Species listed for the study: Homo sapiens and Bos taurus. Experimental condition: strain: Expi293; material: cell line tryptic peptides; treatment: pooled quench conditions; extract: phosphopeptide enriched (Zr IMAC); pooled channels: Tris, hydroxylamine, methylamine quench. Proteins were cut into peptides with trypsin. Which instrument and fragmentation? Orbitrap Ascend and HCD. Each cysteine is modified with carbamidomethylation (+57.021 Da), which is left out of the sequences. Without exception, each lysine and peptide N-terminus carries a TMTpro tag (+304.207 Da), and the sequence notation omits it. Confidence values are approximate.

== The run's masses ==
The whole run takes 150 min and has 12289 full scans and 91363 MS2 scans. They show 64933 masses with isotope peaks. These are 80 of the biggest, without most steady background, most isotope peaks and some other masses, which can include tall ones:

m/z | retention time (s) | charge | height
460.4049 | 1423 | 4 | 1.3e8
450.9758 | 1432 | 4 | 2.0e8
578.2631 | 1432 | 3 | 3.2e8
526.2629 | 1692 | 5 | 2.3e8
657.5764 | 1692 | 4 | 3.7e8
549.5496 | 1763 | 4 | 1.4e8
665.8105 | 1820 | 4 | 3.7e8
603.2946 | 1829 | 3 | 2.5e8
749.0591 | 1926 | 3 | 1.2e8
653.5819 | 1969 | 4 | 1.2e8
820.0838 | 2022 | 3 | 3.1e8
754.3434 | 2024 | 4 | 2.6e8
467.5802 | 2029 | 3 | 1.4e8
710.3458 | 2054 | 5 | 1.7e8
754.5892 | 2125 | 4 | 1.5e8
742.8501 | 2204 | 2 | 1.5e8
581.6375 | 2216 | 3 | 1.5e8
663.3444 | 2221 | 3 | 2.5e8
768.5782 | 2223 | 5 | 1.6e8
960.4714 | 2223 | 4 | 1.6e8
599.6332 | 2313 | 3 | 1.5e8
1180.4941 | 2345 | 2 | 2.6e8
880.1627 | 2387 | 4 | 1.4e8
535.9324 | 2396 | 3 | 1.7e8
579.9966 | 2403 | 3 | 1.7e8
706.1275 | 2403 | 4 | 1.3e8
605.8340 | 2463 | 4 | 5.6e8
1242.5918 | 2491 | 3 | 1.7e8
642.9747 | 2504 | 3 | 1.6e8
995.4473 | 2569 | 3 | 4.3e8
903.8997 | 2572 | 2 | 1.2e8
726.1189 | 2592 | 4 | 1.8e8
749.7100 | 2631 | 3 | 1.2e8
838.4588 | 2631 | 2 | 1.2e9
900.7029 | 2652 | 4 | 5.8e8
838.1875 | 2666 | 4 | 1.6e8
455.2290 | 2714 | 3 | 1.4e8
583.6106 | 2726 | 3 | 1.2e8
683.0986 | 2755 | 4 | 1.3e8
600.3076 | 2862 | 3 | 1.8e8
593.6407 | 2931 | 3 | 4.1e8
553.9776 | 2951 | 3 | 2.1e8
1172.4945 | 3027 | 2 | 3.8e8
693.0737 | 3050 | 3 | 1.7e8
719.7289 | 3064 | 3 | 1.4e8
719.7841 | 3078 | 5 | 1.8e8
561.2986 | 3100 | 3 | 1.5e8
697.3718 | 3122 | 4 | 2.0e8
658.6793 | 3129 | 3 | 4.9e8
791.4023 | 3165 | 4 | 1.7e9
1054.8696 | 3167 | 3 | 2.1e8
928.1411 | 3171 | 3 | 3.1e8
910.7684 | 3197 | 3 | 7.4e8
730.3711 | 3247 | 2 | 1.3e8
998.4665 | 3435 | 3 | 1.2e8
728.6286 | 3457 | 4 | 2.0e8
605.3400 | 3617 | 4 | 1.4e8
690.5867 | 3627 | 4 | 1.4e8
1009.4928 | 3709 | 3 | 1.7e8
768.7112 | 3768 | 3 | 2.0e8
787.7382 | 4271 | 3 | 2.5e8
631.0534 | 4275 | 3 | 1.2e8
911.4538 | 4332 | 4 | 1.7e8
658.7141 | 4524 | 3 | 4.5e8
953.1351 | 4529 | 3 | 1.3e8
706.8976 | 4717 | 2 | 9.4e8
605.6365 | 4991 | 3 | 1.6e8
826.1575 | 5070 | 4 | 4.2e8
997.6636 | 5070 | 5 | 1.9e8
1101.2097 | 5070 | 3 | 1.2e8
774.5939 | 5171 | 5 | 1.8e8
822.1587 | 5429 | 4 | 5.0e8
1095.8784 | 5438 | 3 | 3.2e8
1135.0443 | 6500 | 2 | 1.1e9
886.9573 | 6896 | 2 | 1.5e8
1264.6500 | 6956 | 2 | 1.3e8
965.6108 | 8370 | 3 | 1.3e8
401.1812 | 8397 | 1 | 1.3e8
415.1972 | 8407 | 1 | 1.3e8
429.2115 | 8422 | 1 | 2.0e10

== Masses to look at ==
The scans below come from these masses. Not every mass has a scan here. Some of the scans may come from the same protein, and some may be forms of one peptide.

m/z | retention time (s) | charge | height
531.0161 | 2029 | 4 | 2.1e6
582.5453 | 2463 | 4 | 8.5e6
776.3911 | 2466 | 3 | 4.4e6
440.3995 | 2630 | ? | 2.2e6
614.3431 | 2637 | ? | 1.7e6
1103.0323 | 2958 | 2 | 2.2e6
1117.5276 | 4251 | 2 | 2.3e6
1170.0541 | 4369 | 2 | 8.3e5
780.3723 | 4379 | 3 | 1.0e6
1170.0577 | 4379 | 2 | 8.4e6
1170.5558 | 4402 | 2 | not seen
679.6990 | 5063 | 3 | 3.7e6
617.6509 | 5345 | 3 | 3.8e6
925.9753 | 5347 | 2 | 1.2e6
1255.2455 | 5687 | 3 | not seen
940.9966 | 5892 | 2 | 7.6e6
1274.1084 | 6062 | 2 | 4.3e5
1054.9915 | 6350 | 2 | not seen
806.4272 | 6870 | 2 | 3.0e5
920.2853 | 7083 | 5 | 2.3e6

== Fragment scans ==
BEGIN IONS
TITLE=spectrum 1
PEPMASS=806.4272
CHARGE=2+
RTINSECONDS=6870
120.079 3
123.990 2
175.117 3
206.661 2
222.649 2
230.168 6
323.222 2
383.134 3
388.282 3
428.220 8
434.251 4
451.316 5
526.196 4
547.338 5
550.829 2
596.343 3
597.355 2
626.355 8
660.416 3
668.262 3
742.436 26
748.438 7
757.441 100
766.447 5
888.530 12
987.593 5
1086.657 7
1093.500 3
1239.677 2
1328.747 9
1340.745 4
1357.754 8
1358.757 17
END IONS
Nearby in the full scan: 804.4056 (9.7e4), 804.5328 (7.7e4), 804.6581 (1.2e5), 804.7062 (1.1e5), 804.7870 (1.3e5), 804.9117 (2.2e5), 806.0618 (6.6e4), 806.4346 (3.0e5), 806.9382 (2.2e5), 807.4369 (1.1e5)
Hits:
- ELILDVVPS[+79.9663]SR 50%
- ELILDVVPSS[+79.9663]R 50%
Source protein: BCL-6 corepressor-like protein 1 (BCORL1, Q5H9F3)
Peak annotations for the first candidate: 757.441 (p-98^2), 888.530 (b5), 626.355 (y6-98), 428.220 (y4-98), 1086.657 (b7), 987.593 (b6), 547.338 (b2), 434.251 (b1), 526.196 (y4), 175.117 (y1), 660.416 (b3)

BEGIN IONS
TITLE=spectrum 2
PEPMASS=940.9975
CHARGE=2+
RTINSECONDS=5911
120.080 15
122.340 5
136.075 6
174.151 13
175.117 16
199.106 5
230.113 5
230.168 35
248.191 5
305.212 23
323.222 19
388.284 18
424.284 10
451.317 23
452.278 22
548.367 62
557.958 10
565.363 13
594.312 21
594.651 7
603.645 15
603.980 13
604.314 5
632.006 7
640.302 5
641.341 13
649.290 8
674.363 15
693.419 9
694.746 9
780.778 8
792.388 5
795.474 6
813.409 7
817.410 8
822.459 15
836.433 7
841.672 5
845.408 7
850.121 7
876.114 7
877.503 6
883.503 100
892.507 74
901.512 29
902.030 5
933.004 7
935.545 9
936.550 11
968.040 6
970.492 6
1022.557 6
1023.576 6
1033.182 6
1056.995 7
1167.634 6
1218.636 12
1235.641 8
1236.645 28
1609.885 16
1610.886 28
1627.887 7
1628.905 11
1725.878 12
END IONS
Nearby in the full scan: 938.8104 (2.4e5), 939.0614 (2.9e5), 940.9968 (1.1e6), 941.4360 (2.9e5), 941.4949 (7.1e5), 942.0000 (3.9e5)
Hits:
- FIQELSGSS[+79.9663]PK 75%
- FIQELSGS[+79.9663]SPK 15%
- FIQELS[+79.9663]GSSPK 10%
Source protein: Transcription factor AP-4 (TFAP4, Q01664)
Peak annotations for the first candidate: 548.367 (y2), 305.212 (whole tag), 451.317 (y1), 452.278 (b1), 120.080 (immonium F), 822.459 (b4), 565.363 (b2), 424.284 (a1), 693.419 (b3), 935.545 (b5), 1235.641 (b9-98)

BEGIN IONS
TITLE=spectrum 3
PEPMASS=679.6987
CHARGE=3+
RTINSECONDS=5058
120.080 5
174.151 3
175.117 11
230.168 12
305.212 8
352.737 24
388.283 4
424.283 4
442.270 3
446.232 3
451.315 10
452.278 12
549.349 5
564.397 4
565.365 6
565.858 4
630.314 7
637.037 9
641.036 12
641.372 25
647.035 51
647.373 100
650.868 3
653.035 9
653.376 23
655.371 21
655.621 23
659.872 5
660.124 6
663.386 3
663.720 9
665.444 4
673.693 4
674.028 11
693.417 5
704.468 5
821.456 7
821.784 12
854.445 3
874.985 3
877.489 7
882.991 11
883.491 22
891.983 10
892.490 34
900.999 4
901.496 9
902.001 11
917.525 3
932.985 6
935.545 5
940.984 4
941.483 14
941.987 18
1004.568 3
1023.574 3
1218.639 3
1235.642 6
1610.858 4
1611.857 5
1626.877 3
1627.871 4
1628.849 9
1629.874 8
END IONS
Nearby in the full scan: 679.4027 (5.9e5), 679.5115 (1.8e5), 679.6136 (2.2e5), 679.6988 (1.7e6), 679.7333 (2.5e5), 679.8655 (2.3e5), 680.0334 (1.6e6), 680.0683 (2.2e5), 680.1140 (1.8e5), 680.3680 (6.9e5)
Hits:
- FIQELSGSS[+79.9663]PKR 80%
- FIQELSGS[+79.9663]SPKR 10%
- FIQELS[+79.9663]GSSPKR 10%
Source protein: Transcription factor AP-4 (TFAP4, Q01664)
Peak annotations for the first candidate: 647.373 (p-98^3 13C), 647.035 (p-98^3), 352.737 (y3^2), 452.278 (b1), 674.028 (p-17^3), 175.117 (y1), 305.212 (whole tag), 565.365 (b2), 1235.642 (b9-98), 704.468 (y3), 693.417 (b3), 935.545 (b5), 120.080 (immonium F), 424.283 (a1), 673.693 (p-18^3), 917.525 (b5-18), 1004.568 (b6-18), 854.445 (y4-17)

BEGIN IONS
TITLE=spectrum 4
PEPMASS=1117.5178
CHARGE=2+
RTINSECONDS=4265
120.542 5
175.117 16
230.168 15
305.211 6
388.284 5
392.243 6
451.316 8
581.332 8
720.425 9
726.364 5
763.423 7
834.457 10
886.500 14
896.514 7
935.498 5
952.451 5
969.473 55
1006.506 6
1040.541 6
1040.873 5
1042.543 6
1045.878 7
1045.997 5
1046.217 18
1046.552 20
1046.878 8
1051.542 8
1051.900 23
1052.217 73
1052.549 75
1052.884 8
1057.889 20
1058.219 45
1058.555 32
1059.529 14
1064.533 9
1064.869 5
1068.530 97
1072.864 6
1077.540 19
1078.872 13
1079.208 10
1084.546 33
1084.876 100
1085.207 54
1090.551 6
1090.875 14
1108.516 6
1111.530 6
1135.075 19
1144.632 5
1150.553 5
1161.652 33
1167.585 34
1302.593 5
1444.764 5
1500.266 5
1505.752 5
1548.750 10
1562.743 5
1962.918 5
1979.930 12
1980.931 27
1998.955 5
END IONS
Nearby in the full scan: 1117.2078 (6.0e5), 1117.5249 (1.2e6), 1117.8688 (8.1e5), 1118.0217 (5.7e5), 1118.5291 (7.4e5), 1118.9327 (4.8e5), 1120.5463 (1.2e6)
Hits:
- SNSGLATYS[+79.9663]PPMGPVSER 90%
Source protein: Neurofibromin (NF1, P21359)
Peak annotations: 1068.530 (p-98^2), 969.473 (y9), 1167.585 (b9-98), 175.117 (y1), 834.457 (b6), 763.423 (b5), 305.211 (whole tag), 392.243 (b1), 1108.516 (p-18^2), 952.451 (y9-17), 935.498 (b7), 1302.593 (y12-98)

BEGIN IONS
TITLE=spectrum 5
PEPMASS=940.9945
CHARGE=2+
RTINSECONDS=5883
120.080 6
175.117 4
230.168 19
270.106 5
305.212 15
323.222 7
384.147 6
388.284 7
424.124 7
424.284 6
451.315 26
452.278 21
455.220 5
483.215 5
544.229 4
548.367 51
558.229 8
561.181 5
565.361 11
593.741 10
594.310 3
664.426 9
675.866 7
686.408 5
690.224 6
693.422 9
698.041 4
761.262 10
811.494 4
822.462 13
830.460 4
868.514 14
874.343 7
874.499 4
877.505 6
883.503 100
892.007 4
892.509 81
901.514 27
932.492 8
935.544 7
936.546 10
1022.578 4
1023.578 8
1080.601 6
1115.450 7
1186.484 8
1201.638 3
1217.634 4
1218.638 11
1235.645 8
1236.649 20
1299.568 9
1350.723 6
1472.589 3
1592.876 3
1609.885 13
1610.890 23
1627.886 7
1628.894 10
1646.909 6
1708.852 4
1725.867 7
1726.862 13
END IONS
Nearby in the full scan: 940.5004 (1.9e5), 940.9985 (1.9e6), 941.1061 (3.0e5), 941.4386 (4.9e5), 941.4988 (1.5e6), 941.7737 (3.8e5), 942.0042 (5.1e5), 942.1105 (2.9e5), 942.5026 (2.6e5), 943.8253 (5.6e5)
Hits:
- FIQELSGSS[+79.9663]PK 80%
- FIQELSGS[+79.9663]SPK 15%
Source protein: Transcription factor AP-4 (TFAP4, Q01664)
Peak annotations for the first candidate: 548.367 (y2), 451.315 (y1), 452.278 (b1), 305.212 (whole tag), 822.462 (b4), 565.361 (b2), 693.422 (b3), 1235.645 (b9-98), 935.544 (b5), 120.080 (immonium F), 424.284 (a1), 1022.578 (b6), 892.007 (p-98^2)

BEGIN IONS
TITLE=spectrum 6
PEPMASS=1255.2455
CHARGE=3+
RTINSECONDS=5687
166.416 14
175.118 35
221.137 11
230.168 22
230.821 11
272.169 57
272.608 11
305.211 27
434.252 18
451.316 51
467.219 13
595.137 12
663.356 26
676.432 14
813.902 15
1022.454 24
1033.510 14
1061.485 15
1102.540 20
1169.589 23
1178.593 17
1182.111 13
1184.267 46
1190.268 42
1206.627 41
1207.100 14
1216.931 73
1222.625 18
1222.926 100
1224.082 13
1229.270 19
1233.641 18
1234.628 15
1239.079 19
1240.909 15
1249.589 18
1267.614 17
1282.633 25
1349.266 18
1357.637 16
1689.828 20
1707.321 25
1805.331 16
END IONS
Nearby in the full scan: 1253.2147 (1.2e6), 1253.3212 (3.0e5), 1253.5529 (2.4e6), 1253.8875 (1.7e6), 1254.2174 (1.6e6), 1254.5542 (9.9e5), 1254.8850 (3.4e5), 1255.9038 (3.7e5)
Hits:
- ETQPWSS[+79.9663]PKGSEGYLAATYPTVGQTS[+79.9663]PR 70%
- ETQPWSS[+79.9663]PKGSEGYLAATYPT[+79.9663]VGQTSPR 5%
- another sequence or form 25%
Source protein: Neurofibromin (NF1, P21359), if the peptide is right
Peak annotations for the first candidate: 272.169 (y2), 175.118 (y1), 305.211 (whole tag), 663.356 (b3), 1282.633 (y21^2), 1022.454 (y9), 1102.540 (b7-98), 1233.641 (y21-98^2), 434.252 (b1), 1249.589 (p-17^3), 1033.510 (b6)

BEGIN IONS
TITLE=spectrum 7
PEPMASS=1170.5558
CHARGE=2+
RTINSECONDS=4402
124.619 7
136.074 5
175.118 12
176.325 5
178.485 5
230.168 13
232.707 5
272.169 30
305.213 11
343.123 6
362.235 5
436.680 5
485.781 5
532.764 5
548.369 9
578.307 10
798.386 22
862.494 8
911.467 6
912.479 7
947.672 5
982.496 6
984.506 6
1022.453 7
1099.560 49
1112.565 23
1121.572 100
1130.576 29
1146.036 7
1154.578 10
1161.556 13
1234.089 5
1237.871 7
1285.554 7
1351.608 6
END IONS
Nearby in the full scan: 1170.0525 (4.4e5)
Hits:
- GSEGYLAATYPTVGQTS[+79.9663]PR via the M+1 peak 75%
- GSEGYLAATYPTVGQT[+79.9663]SPR via the M+1 peak 5%
- GSEGYLAATYPT[+79.9663]VGQTSPR via the M+1 peak 5%
Source protein: Neurofibromin (NF1, P21359)
Peak annotations for the first candidate: 272.169 (y2), 798.386 (b5), 1161.556 (p-17^2), 175.118 (y1), 305.213 (whole tag), 578.307 (b3), 1154.578 (b9), 1022.453 (y9), 911.467 (b6), 982.496 (b7), 362.235 (b1), 136.074 (immonium Y)

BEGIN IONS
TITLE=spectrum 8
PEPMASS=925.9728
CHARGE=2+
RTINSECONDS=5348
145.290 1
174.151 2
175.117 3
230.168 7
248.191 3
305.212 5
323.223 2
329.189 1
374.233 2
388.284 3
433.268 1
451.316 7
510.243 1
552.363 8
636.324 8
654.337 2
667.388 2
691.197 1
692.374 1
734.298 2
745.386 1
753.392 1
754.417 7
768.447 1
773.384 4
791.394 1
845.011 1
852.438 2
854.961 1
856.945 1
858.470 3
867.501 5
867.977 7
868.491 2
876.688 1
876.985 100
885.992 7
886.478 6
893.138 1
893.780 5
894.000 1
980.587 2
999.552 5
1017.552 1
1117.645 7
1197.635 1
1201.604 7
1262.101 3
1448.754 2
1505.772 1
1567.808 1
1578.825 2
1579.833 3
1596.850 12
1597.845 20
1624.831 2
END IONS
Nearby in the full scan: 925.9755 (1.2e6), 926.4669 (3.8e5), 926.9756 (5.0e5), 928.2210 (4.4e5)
Hits:
- S[+79.9663]FDHLISDTK 99%
Source protein: Neurofibromin (NF1, P21359)
Peak annotations: 876.985 (p-98^2), 552.363 (y2), 636.324 (b3-98), 1117.645 (y7), 754.417 (y4), 1201.604 (b8-98), 451.316 (y1), 305.212 (whole tag), 999.552 (b6-98), 867.501 (y5), 773.384 (b4-98), 980.587 (y6), 667.388 (y3), 734.298 (b3)

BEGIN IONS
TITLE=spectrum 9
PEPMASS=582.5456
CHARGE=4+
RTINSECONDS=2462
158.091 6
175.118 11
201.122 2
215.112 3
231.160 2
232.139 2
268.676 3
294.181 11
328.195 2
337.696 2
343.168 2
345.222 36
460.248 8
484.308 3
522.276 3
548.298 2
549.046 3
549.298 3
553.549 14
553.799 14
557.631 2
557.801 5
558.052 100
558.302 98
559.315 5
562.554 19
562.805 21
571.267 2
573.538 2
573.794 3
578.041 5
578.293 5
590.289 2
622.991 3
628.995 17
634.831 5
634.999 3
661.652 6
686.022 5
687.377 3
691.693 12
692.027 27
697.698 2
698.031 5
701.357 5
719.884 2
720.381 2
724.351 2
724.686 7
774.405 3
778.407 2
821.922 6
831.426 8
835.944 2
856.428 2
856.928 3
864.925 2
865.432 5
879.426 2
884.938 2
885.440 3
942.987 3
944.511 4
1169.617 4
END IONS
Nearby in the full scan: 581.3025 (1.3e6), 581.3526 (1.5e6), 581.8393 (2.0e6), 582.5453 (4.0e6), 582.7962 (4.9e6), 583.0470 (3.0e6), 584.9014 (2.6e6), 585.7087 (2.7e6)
Hits:
- RGS[+79.9663]STERPQLGSQVDLGR 98%
Source protein: BCL-6 corepressor-like protein 1 (BCORL1, Q5H9F3)
Peak annotations: 558.052 (p-98^4), 558.302 (p-98^4 13C), 345.222 (y3), 294.181 (b3-98^2), 175.118 (y1), 831.426 (y8), 460.248 (y4), 821.922 (y15^2), 661.652 (b15^3), 158.091 (y1-17), 578.293 (p-17^4), 578.041 (p-18^4), 559.315 (y5), 1169.617 (y11), 944.511 (y9), 215.112 (y2-17), 885.440 (b13^2 13C), 942.987 (b15-98^2), 856.928 (y16-98^2 13C), 774.405 (y7), 687.377 (y6), 232.139 (y2), 231.160 (b1^2), 835.944 (b13-98^2), 590.289 (b13^3), 856.428 (y16-98^2), 328.195 (y3-17), 571.267 (b7-17^2), 343.168 (b3^2), 884.938 (b13^2), 778.407 (y14^2), 337.696 (b4-98^2)

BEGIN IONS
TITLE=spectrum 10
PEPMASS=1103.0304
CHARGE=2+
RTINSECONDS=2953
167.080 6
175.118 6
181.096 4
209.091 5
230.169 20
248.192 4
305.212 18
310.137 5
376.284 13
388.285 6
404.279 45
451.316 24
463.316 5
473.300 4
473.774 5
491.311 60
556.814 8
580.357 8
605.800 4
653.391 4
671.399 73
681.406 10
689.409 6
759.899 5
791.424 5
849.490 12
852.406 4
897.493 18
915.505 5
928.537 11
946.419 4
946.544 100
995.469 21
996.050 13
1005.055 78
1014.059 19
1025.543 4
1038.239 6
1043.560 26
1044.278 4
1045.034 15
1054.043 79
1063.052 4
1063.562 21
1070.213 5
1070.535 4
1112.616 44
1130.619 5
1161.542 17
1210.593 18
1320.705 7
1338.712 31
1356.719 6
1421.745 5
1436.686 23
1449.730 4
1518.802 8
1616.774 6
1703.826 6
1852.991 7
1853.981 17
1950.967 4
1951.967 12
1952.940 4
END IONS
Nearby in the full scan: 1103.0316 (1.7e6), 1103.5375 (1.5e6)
Hits:
- VSPT[+79.9663]PEPS[+79.9663]PPATEK 99%
Source protein: APC membrane recruitment protein 1 (AMER1, Q5JTC6)
Peak annotations: 946.544 (y6), 1054.043 (p-98^2), 671.399 (b4-98), 491.311 (b2), 404.279 (b1), 1112.616 (y8-98), 1338.712 (y10-98), 451.316 (y1), 1436.686 (y10), 995.469 (b6), 305.212 (whole tag), 1210.593 (y8), 897.493 (b6-98), 1161.542 (b8-98), 376.284 (a1), 849.490 (y5), 928.537 (y6-18), 681.406 (y3), 556.814 (y8-98^2), 580.357 (y2), 1616.774 (y12-98), 463.316 (a2), 852.406 (y13-98^2), 473.300 (b2-18), 605.800 (y8^2)

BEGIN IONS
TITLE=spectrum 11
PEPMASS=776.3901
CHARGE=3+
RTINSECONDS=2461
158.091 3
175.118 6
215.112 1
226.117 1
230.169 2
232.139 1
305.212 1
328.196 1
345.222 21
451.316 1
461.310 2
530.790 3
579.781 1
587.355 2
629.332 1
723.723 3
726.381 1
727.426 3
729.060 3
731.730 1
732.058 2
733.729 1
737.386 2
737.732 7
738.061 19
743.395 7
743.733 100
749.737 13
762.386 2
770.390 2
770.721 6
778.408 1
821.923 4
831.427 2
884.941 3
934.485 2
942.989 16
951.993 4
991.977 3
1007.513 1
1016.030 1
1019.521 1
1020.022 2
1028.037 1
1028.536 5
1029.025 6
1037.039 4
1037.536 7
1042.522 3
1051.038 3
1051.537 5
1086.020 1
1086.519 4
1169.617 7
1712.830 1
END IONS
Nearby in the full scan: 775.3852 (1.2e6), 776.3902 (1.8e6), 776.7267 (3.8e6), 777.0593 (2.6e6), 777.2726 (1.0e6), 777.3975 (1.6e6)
The same neutral mass as scan 9, at another charge and at about the same time. Recurring here: scan 9's y1, y2, y3, y8, y11, y14^2 and y15^2.
Hits:
- RGS[+79.9663]STERPQLGSQVDLGR 85%
- RGSS[+79.9663]TERPQLGSQVDLGR 10%
Source protein: BCL-6 corepressor-like protein 1 (BCORL1, Q5H9F3)
Peak annotations for the first candidate: 743.733 (p-98^3), 345.222 (y3), 942.989 (b15-98^2), 1169.617 (y11), 770.721 (p-17^3), 175.118 (y1), 821.923 (y15^2), 991.977 (b15^2), 158.091 (y1-17), 530.790 (b7-98^2), 831.427 (y8), 770.390 (p-18^3), 587.355 (b3-98), 461.310 (b1), 328.196 (y3-17), 305.212 (whole tag), 215.112 (y2-17), 579.781 (b7^2), 778.408 (y14^2), 226.117 (internal PQ), 1028.037 (b17-98^2), 232.139 (y2)

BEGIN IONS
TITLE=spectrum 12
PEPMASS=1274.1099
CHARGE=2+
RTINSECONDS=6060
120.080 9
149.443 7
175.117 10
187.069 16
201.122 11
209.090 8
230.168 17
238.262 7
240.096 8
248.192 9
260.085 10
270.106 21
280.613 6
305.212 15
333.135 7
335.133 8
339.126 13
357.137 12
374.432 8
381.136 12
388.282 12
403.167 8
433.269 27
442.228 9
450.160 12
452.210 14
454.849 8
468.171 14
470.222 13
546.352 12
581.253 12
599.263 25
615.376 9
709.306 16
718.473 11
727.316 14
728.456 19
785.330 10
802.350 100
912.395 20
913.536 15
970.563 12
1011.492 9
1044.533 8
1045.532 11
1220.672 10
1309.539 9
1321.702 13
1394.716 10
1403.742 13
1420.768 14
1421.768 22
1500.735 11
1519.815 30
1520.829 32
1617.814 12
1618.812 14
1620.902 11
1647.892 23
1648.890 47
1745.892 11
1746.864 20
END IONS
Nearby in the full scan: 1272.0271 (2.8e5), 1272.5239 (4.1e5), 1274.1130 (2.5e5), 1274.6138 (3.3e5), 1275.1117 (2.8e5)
Hits:
- QLS[+79.9663]LGQGSYTVVQPGDSLEQG 95%
Source protein: FERM domain-containing protein 8 (FRMD8, Q9BZ67)
Peak annotations: 802.350 (y8), 1520.829 (b12-98 13C), 1519.815 (b12-98), 433.269 (b1), 599.263 (internal PGDSLE), 1647.892 (b13-98), 1421.768 (b11-98 13C), 270.106 (internal PGD), 912.395 (y9-18), 728.456 (b4-98), 187.069 (y2-17), 913.536 (b6-98), 305.212 (whole tag), 1420.768 (b11-98), 1618.812 (b12 13C), 470.222 (internal PGDSL), 1321.702 (b10-98), 546.352 (b2), 357.137 (internal PGDS), 1617.814 (b12), 970.563 (b7-98), 201.122 (internal TV), 1745.892 (b13), 1500.735 (b11-18), 260.085 (internal GDS), 785.330 (y8-17), 615.376 (b3-98), 1011.492 (b6), 333.135 (y3)

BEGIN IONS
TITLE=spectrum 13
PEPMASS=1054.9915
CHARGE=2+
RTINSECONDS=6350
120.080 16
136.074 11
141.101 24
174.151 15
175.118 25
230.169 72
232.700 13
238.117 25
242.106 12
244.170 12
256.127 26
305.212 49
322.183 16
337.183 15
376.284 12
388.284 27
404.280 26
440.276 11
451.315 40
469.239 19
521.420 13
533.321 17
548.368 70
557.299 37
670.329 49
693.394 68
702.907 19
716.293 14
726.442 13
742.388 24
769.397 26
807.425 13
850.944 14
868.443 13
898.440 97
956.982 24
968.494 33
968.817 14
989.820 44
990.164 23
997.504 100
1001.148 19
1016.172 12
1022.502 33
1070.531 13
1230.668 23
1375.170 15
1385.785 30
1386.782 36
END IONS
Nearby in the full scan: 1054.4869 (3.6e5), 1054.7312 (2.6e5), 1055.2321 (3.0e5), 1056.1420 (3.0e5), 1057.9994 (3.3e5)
Hits: none found

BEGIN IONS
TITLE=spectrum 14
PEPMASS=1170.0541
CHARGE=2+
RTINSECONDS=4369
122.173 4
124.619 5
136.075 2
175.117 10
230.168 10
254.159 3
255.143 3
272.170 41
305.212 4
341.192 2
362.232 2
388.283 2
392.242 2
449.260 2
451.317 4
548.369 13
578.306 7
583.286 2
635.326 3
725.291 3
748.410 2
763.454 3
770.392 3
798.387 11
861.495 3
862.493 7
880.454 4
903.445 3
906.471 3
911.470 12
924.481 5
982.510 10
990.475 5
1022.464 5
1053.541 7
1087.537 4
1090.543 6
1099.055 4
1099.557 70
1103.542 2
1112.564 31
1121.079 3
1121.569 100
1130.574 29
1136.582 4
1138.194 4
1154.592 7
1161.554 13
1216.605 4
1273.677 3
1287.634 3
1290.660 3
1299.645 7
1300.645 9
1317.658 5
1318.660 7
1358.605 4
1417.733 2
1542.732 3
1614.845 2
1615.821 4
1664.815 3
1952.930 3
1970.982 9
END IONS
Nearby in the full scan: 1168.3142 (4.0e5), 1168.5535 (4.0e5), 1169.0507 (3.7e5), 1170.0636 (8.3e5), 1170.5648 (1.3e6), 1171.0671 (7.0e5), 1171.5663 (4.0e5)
Hits:
- GSEGYLAATYPTVGQTS[+79.9663]PR 99%
Source protein: Neurofibromin (NF1, P21359)
Peak annotations: 272.170 (y2), 1161.554 (p-17^2), 911.470 (b6), 798.387 (b5), 982.510 (b7), 175.117 (y1), 1300.645 (b10-18 13C), 1299.645 (b10-18), 1053.541 (b8), 1154.592 (b9), 1318.660 (b10 13C), 578.306 (b3), 1317.658 (b10), 924.481 (y9-98), 1022.464 (y9), 305.212 (whole tag), 1136.582 (b9-18), 1087.537 (y10-98), 635.326 (b4), 770.392 (a5), 254.159 (y2-18), 725.291 (y6), 255.143 (y2-17), 449.260 (b2), 341.192 (y3-98), 362.232 (b1), 136.075 (immonium Y)

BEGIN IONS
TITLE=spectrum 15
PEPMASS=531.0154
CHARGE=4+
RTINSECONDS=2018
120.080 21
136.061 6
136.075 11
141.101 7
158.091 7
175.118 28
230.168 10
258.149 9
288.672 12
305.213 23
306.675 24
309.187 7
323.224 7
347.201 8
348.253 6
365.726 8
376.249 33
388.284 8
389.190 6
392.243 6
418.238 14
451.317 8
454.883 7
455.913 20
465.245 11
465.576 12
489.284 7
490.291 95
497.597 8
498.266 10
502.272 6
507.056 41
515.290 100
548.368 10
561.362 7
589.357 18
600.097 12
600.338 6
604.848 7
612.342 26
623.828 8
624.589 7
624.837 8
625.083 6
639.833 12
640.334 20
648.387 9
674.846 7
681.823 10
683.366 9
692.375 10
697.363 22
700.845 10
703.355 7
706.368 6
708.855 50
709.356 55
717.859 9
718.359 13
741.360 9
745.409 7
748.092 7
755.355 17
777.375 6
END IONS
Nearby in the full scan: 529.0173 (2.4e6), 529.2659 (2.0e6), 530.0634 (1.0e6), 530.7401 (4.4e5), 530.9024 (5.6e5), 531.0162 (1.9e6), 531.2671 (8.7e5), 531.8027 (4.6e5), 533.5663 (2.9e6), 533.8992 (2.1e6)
Hits:
- ANVSS[+79.9663]PHREFPPATAR 80%
- ANVS[+79.9663]SPHREFPPATAR 15%
Source protein: Proteasome inhibitor PI31 subunit (PSMF1, Q92530)
Peak annotations for the first candidate: 515.290 (y5), 490.291 (b2), 376.249 (b1), 175.118 (y1), 612.342 (y6), 306.675 (y6^2), 305.213 (whole tag), 120.080 (immonium F), 589.357 (b3), 755.355 (b10^2), 418.238 (y4), 718.359 (y13-98^2 13C), 639.833 (y11^2), 681.823 (b9^2), 498.266 (y5-17), 258.149 (y5^2), 717.859 (y13-98^2), 347.201 (y3), 745.409 (b5-98), 454.883 (b9^3), 561.362 (a3), 158.091 (y1-17), 706.368 (b10-98^2), 348.253 (a1)

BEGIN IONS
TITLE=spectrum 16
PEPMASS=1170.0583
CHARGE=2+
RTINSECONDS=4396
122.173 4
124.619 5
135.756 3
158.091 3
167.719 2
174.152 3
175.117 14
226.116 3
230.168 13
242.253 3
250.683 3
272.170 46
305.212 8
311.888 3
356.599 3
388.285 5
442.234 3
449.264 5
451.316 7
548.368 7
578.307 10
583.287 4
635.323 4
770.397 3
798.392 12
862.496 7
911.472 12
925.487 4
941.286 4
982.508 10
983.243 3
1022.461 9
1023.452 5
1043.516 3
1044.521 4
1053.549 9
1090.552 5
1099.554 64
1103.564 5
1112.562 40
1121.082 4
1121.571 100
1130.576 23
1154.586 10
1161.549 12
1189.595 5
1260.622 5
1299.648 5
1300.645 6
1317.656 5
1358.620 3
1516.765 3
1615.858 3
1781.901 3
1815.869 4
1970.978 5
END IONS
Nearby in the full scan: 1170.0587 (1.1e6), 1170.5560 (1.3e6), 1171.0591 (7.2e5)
The same precursor as scan 14 and at about the same time. The peaks in common include that scan's b6, b7, b8, b9, b10, y1, y2 and y9.
Hits:
- GSEGYLAATYPTVGQTS[+79.9663]PR 95%
Source protein: Neurofibromin (NF1, P21359)
Peak annotations: 272.170 (y2), 175.117 (y1), 1161.549 (p-17^2), 798.392 (b5), 911.472 (b6), 982.508 (b7), 578.307 (b3), 1154.586 (b9), 1022.461 (y9), 1053.549 (b8), 305.212 (whole tag), 1300.645 (b10-18 13C), 1299.648 (b10-18), 449.264 (b2), 1317.656 (b10), 635.323 (b4), 1781.901 (b15-18), 158.091 (y1-17), 770.397 (a5), 442.234 (y4-98)

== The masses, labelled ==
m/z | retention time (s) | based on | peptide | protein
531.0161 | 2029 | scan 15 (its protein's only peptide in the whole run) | ANVSS[+79.9663]PHREFPPATAR (site uncertain) | PSMF1 (rests on one peptide)
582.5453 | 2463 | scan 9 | RGS[+79.9663]STERPQLGSQVDLGR | BCORL1
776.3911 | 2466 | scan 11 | RGS[+79.9663]STERPQLGSQVDLGR (site uncertain) | BCORL1
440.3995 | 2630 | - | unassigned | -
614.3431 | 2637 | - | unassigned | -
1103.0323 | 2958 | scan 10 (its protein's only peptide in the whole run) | VSPT[+79.9663]PEPS[+79.9663]PPATEK | AMER1 (rests on one peptide)
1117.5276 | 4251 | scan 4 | SNSGLATYS[+79.9663]PPMGPVSER | NF1
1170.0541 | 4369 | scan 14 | GSEGYLAATYPTVGQTS[+79.9663]PR | NF1
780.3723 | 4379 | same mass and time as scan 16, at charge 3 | GSEGYLAATYPTVGQTS[+79.9663]PR | NF1
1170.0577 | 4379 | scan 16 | GSEGYLAATYPTVGQTS[+79.9663]PR | NF1
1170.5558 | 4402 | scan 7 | GSEGYLAATYPTVGQTS[+79.9663]PR via the M+1 peak (site uncertain) | NF1
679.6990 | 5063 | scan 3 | FIQELSGSS[+79.9663]PKR (site uncertain) | TFAP4
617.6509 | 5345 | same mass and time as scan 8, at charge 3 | S[+79.9663]FDHLISDTK | NF1
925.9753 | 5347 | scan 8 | S[+79.9663]FDHLISDTK | NF1
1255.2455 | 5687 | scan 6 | ETQPWSS[+79.9663]PKGSEGYLAATYPTVGQTS[+79.9663]PR (uncertain) | NF1, if the peptide is right
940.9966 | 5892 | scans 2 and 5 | FIQELSGSS[+79.9663]PK (site uncertain) | TFAP4
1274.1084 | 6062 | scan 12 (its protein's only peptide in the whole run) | QLS[+79.9663]LGQGSYTVVQPGDSLEQG | FRMD8 (rests on one peptide)
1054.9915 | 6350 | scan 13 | unassigned | -
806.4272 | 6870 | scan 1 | ELILDVVPS[+79.9663]SR (site uncertain) | BCORL1
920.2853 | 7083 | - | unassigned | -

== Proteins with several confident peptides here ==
- Scans 1, 9 and 11: 2 peptides of BCL-6 corepressor-like protein 1 (BCORL1, Q5H9F3). These scans cover residues 1020-1048 of its 1785 residues.
- Scans 2, 3 and 5: 2 peptides of Transcription factor AP-4 (TFAP4, Q01664). These scans cover residues 116-127 of its 338 residues.
- Scans 4, 7, 8, 14 and 16: 3 peptides of Neurofibromin (NF1, P21359). These scans cover residues 856-873, 2499-2517 and 2543-2552 of its 2839 residues. Scan 6 may belong here too.